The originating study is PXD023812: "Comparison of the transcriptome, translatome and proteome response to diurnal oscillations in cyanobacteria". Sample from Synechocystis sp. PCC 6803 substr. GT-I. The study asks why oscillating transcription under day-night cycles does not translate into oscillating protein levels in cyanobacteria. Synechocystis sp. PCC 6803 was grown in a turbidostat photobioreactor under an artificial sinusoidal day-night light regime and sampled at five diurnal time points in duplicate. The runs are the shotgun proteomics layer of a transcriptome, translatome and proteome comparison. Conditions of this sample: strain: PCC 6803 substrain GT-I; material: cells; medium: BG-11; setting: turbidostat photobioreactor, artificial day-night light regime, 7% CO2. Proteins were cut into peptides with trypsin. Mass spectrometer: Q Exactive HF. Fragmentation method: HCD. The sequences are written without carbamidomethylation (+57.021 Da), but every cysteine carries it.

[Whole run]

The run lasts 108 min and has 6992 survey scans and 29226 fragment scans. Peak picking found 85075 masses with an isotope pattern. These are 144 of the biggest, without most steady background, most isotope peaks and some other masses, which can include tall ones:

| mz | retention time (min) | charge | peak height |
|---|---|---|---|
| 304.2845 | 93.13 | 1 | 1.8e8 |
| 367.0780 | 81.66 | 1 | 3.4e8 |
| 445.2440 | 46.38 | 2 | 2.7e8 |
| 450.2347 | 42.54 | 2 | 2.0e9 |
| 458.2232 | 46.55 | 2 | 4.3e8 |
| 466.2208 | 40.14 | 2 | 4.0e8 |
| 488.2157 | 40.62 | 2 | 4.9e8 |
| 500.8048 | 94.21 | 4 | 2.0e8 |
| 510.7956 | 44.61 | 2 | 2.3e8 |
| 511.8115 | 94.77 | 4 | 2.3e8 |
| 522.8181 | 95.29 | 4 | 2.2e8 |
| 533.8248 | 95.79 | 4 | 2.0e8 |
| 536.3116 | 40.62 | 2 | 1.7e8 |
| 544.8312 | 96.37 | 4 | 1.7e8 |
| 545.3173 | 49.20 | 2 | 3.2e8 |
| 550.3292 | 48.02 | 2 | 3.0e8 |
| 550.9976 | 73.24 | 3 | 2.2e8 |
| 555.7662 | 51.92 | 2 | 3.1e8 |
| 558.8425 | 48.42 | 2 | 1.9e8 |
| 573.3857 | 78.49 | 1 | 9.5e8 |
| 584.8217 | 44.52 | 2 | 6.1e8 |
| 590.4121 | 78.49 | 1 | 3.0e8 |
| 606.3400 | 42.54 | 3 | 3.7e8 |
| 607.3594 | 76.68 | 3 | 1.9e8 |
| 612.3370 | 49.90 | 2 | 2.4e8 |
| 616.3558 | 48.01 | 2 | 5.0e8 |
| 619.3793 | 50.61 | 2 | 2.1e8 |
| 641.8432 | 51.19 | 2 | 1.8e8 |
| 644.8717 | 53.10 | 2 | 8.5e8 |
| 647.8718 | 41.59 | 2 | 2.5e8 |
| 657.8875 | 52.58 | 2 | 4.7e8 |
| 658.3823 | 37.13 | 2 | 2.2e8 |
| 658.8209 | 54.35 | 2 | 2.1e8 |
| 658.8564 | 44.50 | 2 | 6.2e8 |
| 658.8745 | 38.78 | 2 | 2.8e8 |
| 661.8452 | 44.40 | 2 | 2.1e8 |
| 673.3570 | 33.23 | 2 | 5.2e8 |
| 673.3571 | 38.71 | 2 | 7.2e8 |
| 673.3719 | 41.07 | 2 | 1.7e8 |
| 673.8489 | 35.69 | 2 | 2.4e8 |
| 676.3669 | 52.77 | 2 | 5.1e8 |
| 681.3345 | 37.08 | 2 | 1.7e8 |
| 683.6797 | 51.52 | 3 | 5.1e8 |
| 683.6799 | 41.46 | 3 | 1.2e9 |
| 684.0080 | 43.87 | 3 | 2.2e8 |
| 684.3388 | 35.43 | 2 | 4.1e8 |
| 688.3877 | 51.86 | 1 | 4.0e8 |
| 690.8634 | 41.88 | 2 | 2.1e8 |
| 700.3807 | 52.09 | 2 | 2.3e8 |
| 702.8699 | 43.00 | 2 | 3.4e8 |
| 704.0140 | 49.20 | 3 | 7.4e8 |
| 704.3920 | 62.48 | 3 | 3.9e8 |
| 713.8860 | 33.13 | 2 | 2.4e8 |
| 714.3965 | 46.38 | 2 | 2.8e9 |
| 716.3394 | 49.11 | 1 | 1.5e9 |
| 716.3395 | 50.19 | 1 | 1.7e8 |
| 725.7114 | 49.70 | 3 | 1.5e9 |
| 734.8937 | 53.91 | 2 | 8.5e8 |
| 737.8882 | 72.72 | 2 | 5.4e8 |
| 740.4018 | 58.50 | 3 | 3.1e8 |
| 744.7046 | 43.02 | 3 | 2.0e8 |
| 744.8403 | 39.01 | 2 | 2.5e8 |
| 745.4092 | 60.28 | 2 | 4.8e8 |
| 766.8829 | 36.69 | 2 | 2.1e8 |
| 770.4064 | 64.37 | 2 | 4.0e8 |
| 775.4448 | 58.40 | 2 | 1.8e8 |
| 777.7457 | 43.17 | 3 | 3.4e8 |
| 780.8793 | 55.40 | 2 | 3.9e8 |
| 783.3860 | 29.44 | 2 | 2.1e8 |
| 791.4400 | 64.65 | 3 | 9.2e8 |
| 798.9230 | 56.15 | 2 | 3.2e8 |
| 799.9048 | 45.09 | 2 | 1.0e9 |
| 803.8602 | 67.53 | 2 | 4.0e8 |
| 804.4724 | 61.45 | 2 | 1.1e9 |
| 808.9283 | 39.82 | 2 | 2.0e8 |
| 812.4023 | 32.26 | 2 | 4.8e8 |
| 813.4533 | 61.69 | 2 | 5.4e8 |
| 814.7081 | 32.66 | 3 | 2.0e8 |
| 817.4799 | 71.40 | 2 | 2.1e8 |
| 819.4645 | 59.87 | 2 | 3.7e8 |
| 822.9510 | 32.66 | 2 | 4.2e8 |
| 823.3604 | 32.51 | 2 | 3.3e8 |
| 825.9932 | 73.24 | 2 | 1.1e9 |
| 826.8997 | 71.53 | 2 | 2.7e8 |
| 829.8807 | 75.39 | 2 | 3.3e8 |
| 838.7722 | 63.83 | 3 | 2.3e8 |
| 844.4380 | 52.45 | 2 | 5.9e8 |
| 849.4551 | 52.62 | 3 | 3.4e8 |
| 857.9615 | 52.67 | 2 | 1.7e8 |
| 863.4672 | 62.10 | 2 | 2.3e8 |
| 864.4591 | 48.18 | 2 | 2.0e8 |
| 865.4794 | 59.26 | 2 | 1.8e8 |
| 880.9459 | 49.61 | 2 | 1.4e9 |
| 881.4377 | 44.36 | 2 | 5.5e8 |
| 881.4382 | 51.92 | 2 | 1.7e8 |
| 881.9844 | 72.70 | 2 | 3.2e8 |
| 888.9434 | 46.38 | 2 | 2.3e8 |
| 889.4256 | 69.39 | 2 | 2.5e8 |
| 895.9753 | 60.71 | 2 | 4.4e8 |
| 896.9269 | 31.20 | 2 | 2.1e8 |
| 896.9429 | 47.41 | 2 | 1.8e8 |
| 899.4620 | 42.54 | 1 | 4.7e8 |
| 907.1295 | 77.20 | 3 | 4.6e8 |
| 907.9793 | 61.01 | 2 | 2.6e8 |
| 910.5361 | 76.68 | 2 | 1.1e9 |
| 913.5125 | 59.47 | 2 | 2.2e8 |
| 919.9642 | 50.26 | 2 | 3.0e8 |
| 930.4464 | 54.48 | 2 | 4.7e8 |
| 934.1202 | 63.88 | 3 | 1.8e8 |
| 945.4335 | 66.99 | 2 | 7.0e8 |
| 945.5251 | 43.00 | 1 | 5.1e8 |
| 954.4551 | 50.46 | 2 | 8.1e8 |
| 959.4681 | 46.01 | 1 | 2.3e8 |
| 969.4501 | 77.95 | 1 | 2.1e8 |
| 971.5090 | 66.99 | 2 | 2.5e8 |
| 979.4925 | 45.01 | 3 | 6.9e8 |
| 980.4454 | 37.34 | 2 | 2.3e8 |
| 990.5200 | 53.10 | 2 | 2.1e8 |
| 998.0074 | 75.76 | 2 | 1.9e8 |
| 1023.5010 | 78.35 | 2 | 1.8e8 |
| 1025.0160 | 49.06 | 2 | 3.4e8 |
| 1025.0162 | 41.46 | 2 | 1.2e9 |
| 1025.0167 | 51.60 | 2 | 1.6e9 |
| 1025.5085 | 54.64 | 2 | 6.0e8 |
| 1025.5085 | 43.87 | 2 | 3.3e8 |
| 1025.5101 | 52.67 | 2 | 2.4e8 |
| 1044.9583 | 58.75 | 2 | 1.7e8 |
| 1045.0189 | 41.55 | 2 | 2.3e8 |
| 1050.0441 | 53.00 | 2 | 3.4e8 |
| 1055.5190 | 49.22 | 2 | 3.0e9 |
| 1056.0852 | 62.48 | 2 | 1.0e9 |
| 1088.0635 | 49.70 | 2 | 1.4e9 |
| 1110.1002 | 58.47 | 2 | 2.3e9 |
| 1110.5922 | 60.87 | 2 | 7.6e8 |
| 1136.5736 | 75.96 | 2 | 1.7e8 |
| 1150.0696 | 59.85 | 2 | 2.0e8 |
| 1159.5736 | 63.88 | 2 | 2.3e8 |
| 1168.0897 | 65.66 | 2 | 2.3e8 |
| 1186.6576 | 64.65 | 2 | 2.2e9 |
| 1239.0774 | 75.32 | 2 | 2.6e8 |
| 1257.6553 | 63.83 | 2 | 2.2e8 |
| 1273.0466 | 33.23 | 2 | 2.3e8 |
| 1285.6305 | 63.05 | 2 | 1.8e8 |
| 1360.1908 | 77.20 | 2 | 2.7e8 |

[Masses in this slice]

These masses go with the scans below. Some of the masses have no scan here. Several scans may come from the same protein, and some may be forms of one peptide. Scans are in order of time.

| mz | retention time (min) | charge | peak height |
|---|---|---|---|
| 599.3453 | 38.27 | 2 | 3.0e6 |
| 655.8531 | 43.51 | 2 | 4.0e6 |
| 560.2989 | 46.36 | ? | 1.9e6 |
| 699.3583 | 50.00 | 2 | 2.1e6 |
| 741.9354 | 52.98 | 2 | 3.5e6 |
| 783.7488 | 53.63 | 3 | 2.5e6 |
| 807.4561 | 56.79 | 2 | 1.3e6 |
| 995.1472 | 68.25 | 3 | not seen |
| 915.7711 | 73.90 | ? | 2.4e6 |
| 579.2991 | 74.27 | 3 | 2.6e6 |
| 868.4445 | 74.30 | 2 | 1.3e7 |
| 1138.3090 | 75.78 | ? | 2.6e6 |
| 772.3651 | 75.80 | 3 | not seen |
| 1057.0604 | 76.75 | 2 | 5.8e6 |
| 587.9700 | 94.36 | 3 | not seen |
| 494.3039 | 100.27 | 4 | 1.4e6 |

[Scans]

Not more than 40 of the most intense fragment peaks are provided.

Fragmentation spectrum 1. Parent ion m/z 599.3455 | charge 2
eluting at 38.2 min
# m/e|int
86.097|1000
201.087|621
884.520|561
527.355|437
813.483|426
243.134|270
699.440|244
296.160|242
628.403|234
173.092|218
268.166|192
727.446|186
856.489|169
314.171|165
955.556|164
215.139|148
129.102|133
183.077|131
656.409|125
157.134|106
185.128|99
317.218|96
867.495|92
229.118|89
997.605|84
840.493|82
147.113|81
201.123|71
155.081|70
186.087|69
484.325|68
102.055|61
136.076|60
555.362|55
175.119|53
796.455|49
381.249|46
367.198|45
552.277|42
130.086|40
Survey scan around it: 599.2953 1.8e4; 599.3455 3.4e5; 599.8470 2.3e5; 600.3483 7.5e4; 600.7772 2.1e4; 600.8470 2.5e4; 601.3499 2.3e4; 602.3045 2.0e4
Leading candidate: EAIANATPLGIK
Probability correct: 99%
Source protein: Adenylate kinase 2 (adk2, P72641)
Assignments: 147.11 (y1); 317.22 (y3); 527.36 (y5); 628.40 (y6); 699.44 (y7); 813.48 (y8); 884.52 (y9); 997.61 (y10); 201.09 (b2); 314.17 (b3); 129.10 (y1-H2O); 130.09 (y1-NH3); 796.46 (y8-NH3); 867.50 (y9-NH3); 183.08 (b2-H2O); 296.16 (b3-H2O); 367.20 (b4-H2O); 552.28 (b6-H2O); 102.06 (a1); 173.09 (a2); 157.13 (int(AI-CO)); 185.13 (int(AI)); 186.09 (int(AN)); 268.17 (int(PLG)); 381.25 (int(PLGI)); 86.10 (L/I immonium)

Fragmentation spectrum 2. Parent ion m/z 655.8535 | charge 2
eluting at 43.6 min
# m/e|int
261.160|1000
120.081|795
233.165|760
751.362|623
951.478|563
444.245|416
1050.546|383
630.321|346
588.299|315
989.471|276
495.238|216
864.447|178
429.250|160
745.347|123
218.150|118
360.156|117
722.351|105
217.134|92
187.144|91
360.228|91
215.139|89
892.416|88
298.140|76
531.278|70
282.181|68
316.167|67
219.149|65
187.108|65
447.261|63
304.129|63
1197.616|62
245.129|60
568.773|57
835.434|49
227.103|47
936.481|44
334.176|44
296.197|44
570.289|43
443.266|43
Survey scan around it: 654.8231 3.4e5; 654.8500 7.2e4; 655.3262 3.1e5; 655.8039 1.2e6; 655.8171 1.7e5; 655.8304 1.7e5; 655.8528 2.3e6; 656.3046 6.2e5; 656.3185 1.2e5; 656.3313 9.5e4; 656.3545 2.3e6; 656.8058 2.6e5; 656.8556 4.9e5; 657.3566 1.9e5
Leading candidate: IFVSIYGSPEAK
Probability correct: 99%
Source protein: Ribosome-binding factor A (rbfA, Q55625)
Assignments: 218.15 (y2); 444.25 (y4); 531.28 (y5); 588.30 (y6); 751.36 (y7); 864.45 (y8); 951.48 (y9); 1050.55 (y10); 1197.62 (y11); 261.16 (b2); 360.23 (b3); 447.26 (b4); 570.29 (y6-H2O); 429.25 (b4-H2O); 233.17 (a2); 187.11 (int(VS)); 227.10 (int(PE)); 298.14 (int(PEA)); 316.17 (int(FVS-H2O)); 334.18 (int(FVS)); 120.08 (F immonium)

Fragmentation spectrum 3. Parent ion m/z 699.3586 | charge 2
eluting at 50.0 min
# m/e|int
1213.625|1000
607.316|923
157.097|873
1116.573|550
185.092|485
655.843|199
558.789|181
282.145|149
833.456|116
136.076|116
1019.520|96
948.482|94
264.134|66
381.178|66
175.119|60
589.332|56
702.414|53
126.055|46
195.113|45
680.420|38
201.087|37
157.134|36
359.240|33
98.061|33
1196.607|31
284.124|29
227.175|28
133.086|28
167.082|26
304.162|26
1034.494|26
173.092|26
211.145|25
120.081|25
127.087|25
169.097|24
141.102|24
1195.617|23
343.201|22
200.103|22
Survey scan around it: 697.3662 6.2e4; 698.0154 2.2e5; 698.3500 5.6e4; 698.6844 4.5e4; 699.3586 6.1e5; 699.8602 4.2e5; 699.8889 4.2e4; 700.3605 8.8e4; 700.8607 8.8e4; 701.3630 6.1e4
Leading candidate: SPPPADMLTELAR
Probability correct: 99%
Source protein: Histidine biosynthesis bifunctional protein HisIE (hisI, P74755)
Assignments: 175.12 (y1); 359.24 (y3); 589.33 (y5); 702.41 (y6); 833.46 (y7); 948.48 (y8); 1019.52 (y9); 1116.57 (y10); 558.79 (y10++); 1213.63 (y11); 607.32 (y11++); 655.84 (y12++); 185.09 (b2); 282.15 (b3); 343.20 (y6-NH3++); 1195.62 (y11-H2O); 1196.61 (y11-NH3); 167.08 (b2-H2O); 264.13 (b3-H2O); 157.10 (a2); 141.10 (int(PA-CO)); 169.10 (int(PA)); 195.11 (int(PP)); 284.12 (int(PAD)); 381.18 (int(PPAD))

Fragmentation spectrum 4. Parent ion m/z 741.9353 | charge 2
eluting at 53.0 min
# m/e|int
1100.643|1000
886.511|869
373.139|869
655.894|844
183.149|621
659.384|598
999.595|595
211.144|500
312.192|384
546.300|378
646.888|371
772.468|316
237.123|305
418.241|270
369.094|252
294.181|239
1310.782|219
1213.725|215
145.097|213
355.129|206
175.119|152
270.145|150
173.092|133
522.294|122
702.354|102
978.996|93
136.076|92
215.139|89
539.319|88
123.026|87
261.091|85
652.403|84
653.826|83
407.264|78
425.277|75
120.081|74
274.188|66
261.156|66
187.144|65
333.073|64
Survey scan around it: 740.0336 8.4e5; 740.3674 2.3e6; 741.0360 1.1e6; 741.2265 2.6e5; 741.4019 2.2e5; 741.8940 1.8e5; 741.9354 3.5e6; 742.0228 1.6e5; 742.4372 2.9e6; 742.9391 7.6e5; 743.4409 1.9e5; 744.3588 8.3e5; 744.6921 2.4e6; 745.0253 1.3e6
Leading candidate: TAPLTLNLLQGSVR
Probability correct: 99%
Source protein: Slr1533 protein (slr1533, P74219)
Assignments: 175.12 (y1); 274.19 (y2); 418.24 (y4); 546.30 (y5); 659.38 (y6); 772.47 (y7); 886.51 (y8); 999.60 (y9); 1100.64 (y10); 1213.73 (y11); 1310.78 (y12); 655.89 (y12++); 173.09 (b2); 270.15 (b3); 646.89 (y12-H2O++); 145.10 (a2); 183.15 (int(PL-CO)); 187.14 (int(LT-CO)); 211.14 (int(PL)); 215.14 (int(LT)); 294.18 (int(PLT-H2O)); 312.19 (int(PLT)); 425.28 (int(PLTL)); 539.32 (int(PLTLN)); 652.40 (int(PLTLNL))

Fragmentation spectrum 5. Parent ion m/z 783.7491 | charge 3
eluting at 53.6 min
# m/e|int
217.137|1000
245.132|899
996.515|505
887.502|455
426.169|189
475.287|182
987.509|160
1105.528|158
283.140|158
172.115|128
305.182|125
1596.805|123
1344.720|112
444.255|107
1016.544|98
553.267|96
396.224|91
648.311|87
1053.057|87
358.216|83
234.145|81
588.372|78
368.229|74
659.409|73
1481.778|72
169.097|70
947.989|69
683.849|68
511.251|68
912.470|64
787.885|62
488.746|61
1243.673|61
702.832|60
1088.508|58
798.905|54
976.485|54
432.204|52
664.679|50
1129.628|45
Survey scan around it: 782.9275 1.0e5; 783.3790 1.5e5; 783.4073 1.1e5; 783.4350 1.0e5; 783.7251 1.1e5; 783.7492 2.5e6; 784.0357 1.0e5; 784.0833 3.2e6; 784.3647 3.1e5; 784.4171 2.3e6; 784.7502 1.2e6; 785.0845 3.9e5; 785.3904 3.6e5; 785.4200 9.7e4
Leading candidate: MIIPANIN[+0.9840]HTNLEPMAIGIASK
Probability correct: 95%
Source protein: Phosphomethylpyrimidine synthase (thiC, Q55894)
Assignments: 234.15 (y2); 305.18 (y3); 475.29 (y5); 588.37 (y6); 659.41 (y7); 887.50 (y9); 444.26 (y9++); 1016.54 (y10); 1129.63 (y11); 1243.67 (y12); 1344.72 (y13); 1481.78 (y14); 1596.81 (y15); 798.91 (y15++); 912.47 (y17++); 947.99 (y18++); 996.52 (y19++); 664.68 (y19+++); 1053.06 (y20++); 245.13 (b2); 358.22 (b3); 987.51 (b9-H2O); 217.14 (a2); 169.10 (int(PA)); 283.14 (int(PAN)); 396.22 (int(IPAN)); 511.25 (int(PANIN[+0.9840])); 648.31 (int(PANIN[+0.9840]H))

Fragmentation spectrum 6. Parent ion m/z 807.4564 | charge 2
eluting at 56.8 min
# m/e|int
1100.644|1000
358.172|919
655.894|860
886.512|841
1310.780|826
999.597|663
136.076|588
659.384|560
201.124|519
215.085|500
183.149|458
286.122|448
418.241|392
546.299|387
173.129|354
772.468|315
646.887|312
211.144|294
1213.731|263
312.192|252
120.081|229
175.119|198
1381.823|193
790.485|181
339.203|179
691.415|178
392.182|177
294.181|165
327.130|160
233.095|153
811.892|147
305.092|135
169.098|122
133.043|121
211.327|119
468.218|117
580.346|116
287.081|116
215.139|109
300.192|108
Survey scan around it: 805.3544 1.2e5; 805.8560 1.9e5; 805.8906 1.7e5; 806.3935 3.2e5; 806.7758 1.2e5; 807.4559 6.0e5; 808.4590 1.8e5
Against scan 4, this peptide measures about 131.04 Da heavier. The peaks in common include that scan's y6, y7, y8, y9, y10, y11, y12 and y12++.
Leading candidate: MTAPLTLNLLQGSVR
Probability correct: 99%
Source protein: Slr1533 protein (slr1533, P74219)
Assignments: 175.12 (y1); 418.24 (y4); 546.30 (y5); 659.38 (y6); 772.47 (y7); 886.51 (y8); 999.60 (y9); 1100.64 (y10); 1213.73 (y11); 1310.78 (y12); 655.89 (y12++); 1381.82 (y13); 691.42 (y13++); 233.10 (b2); 646.89 (y12-H2O++); 215.09 (b2-H2O); 286.12 (b3-H2O); 169.10 (int(AP)); 183.15 (int(PL-CO)); 211.14 (int(PL)); 215.14 (int(LT)); 294.18 (int(PLT-H2O)); 312.19 (int(PLT))

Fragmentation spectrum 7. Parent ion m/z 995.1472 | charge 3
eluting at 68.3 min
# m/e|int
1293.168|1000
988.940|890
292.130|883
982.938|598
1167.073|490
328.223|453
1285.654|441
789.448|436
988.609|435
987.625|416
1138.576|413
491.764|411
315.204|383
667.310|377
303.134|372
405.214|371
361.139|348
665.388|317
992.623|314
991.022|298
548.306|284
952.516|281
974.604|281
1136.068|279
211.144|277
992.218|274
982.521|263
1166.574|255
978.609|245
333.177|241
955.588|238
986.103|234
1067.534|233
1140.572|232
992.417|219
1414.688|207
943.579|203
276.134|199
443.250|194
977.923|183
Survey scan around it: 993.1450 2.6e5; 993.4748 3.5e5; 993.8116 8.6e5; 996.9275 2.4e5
Leading candidate: GLHTIGMAGNN[+0.9840]GGLFQEFADYPLFVADK
Probability correct: 70%
Not ruled out: GLHTIGMAGN[+0.9840]NGGLFQEFADYPLFVADK [15%]
Source protein: Phosphoheptose isomerase (gmhA, Q55797)
Assignments, taking the likeliest candidate: 333.18 (y3); 789.45 (y7); 952.52 (y8); 1067.53 (y9); 1138.58 (y10); 1285.65 (y11); 1414.69 (y12)

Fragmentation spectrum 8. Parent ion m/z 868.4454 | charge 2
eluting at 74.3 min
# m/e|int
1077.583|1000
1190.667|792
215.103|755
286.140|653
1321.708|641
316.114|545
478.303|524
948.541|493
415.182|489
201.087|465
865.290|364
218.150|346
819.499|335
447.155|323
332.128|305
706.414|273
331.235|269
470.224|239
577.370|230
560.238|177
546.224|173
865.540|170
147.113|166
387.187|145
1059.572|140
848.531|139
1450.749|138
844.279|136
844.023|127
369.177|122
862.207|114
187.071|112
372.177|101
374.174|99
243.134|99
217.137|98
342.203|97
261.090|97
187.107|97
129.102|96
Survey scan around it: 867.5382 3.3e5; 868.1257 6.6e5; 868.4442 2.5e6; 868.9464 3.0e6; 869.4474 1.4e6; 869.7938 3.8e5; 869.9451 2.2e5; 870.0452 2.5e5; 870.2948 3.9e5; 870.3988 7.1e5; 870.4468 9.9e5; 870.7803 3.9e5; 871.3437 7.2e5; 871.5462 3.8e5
Leading candidate: VDAEMLEELEVFLAK
Probability correct: 99%
Source protein: Phosphomethylpyrimidine synthase (thiC, Q55894)
Assignments: 147.11 (y1); 218.15 (y2); 331.24 (y3); 478.30 (y4); 577.37 (y5); 706.41 (y6); 819.50 (y7); 948.54 (y8); 1077.58 (y9); 1190.67 (y10); 1321.71 (y11); 1450.75 (y12); 215.10 (b2); 286.14 (b3); 415.18 (b4); 546.22 (b5); 129.10 (y1-H2O); 1059.57 (y9-H2O); 187.11 (a2); 387.19 (a4); 187.07 (int(DA)); 201.09 (int(AE)); 243.13 (int(LE)); 261.09 (int(EM)); 316.11 (int(DAE)); 332.13 (int(AEM)); 342.20 (int(LEV)); 372.18 (int(LEE)); 374.17 (int(EML)); 447.16 (int(DAEM))

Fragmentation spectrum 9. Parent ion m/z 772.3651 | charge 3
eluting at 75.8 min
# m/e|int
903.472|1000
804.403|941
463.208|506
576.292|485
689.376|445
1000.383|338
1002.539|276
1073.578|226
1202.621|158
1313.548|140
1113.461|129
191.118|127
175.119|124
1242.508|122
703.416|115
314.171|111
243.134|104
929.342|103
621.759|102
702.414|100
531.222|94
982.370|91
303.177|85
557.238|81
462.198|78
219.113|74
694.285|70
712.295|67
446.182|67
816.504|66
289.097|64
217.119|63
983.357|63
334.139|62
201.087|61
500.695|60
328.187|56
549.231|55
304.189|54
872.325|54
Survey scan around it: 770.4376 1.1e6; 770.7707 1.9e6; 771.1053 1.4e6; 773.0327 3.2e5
Leading candidate: AFDQSYCGAIEAVVDLICQR
Probability correct: 99%
Source protein: Phosphoheptose isomerase (gmhA, Q55797)
Assignments: 175.12 (y1); 303.18 (y2); 463.21 (y3); 576.29 (y4); 689.38 (y5); 804.40 (y6); 903.47 (y7); 1002.54 (y8); 1073.58 (y9); 1202.62 (y10); 219.11 (b2); 334.14 (b3); 462.20 (b4); 549.23 (b5); 712.30 (b6); 872.33 (b7); 929.34 (b8); 1000.38 (b9); 1113.46 (b10); 1242.51 (b11); 1313.55 (b12); 446.18 (y3-NH3); 531.22 (b5-H2O); 694.29 (b6-H2O); 982.37 (b9-H2O); 983.36 (b9-NH3); 191.12 (a2); 201.09 (int(EA)); 243.13 (int(IE)); 289.10 (int(CQ)); 314.17 (int(AIE)); 328.19 (int(VDL))

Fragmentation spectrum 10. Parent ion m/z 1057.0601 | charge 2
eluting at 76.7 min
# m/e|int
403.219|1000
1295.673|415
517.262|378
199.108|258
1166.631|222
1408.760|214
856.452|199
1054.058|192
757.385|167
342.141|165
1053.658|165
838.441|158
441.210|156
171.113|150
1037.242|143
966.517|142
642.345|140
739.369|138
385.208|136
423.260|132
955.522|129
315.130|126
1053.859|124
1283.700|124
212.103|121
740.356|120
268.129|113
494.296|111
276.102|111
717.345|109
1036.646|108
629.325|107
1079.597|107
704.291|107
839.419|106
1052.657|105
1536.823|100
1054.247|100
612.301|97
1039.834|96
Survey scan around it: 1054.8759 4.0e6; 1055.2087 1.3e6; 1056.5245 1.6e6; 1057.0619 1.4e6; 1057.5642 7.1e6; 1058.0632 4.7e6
Leading candidate: ASNSVGLGAVVSQLLAENPTSV
Probability correct: 90%
Source protein: UDP-N-acetylmuramoyl-tripeptide--D-alanyl-D-alanine ligase (murF, P45450)
Assignments: 403.22 (y4); 517.26 (y5); 717.35 (y7); 629.33 (b7); 757.39 (b9); 856.45 (b10); 955.52 (b11); 1283.70 (b14); 385.21 (y4-H2O); 342.14 (b4-H2O); 441.21 (b5-H2O); 612.30 (b7-NH3); 739.37 (b9-H2O); 740.36 (b9-NH3); 838.44 (b10-H2O); 839.42 (b10-NH3); 171.11 (int(GL)); 199.11 (int(PT)); 212.10 (int(NP)); 315.13 (int(AEN))

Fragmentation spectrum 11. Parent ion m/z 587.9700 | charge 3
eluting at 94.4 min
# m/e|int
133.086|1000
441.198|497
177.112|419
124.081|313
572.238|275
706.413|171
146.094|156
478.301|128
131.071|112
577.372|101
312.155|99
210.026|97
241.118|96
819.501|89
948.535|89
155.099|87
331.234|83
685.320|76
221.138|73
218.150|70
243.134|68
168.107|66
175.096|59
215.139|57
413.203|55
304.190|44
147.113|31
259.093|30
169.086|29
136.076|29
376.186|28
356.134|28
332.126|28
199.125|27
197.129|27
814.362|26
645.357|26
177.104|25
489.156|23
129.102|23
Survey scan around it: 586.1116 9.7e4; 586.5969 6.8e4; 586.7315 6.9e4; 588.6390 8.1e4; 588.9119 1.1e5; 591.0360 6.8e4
Against scan 8, this peptide measures about 26.01 Da heavier. The peaks in common include that scan's y1, y2, y3, y4, y5, y6, y7 and y8. Shifted by that mass: that scan's b2 to 241.12, b3 to 312.16, b4 to 441.20, b5 to 572.24.
Leading candidate: [+26.0157]-VDAEMLEELEVFLAK
Probability correct: 90%
Source protein: Phosphomethylpyrimidine synthase (thiC, Q55894)
Assignments: 147.11 (y1); 218.15 (y2); 331.23 (y3); 478.30 (y4); 577.37 (y5); 706.41 (y6); 819.50 (y7); 948.54 (y8); 241.12 (b2); 312.16 (b3); 441.20 (b4); 572.24 (b5); 685.32 (b6); 814.36 (b7); 129.10 (y1-H2O); 413.20 (a4); 332.13 (int(AEM)); 376.19 (int(EVF))

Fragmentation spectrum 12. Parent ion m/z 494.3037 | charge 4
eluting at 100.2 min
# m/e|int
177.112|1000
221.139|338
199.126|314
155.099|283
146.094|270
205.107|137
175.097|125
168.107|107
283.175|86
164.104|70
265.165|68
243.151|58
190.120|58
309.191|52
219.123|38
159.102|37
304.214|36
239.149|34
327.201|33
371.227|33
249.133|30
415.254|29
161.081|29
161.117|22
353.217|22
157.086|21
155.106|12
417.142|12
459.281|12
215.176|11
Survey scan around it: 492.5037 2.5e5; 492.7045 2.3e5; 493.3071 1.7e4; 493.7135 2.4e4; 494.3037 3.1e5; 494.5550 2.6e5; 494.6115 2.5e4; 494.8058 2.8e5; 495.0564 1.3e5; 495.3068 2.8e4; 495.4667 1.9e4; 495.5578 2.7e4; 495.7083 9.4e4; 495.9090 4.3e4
Leading candidate: no confident match

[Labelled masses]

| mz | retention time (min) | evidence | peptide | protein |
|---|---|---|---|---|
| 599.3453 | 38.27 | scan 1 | EAIANATPLGIK | adk2 |
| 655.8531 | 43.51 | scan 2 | IFVSIYGSPEAK | rbfA |
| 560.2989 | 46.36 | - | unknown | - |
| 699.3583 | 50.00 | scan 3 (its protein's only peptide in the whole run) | SPPPADMLTELAR | hisI (rests on one peptide) |
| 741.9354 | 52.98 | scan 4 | TAPLTLNLLQGSVR | Slr1533 protein (P74219) |
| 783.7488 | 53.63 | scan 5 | MIIPANIN[+0.9840]HTNLEPMAIGIASK | thiC |
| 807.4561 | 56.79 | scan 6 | MTAPLTLNLLQGSVR | Slr1533 protein (P74219) |
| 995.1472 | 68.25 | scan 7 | GLHTIGMAGNN[+0.9840]GGLFQEFADYPLFVADK (uncertain) | gmhA |
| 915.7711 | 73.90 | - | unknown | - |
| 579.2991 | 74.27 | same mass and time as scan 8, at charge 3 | VDAEMLEELEVFLAK | thiC |
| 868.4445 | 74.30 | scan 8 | VDAEMLEELEVFLAK | thiC |
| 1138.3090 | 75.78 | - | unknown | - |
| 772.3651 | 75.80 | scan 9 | AFDQSYCGAIEAVVDLICQR | gmhA |
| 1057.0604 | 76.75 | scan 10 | ASNSVGLGAVVSQLLAENPTSV | murF |
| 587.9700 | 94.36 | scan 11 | [+26.0157]-VDAEMLEELEVFLAK | thiC |
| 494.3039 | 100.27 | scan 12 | unknown | - |

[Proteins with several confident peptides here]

- Scans 4 and 6: 2 peptides of Slr1533 protein (slr1533, P74219). These scans cover residues 1-15 of its 115 residues.
- Scans 5, 8 and 11: 2 peptides of Phosphomethylpyrimidine synthase (thiC, Q55894). These scans cover residues 53-74 and 437-451 of its 459 residues.
- Scans 7 and 9: 2 peptides of Phosphoheptose isomerase (gmhA, Q55797). These scans cover residues 15-34 and 133-160 of its 194 residues.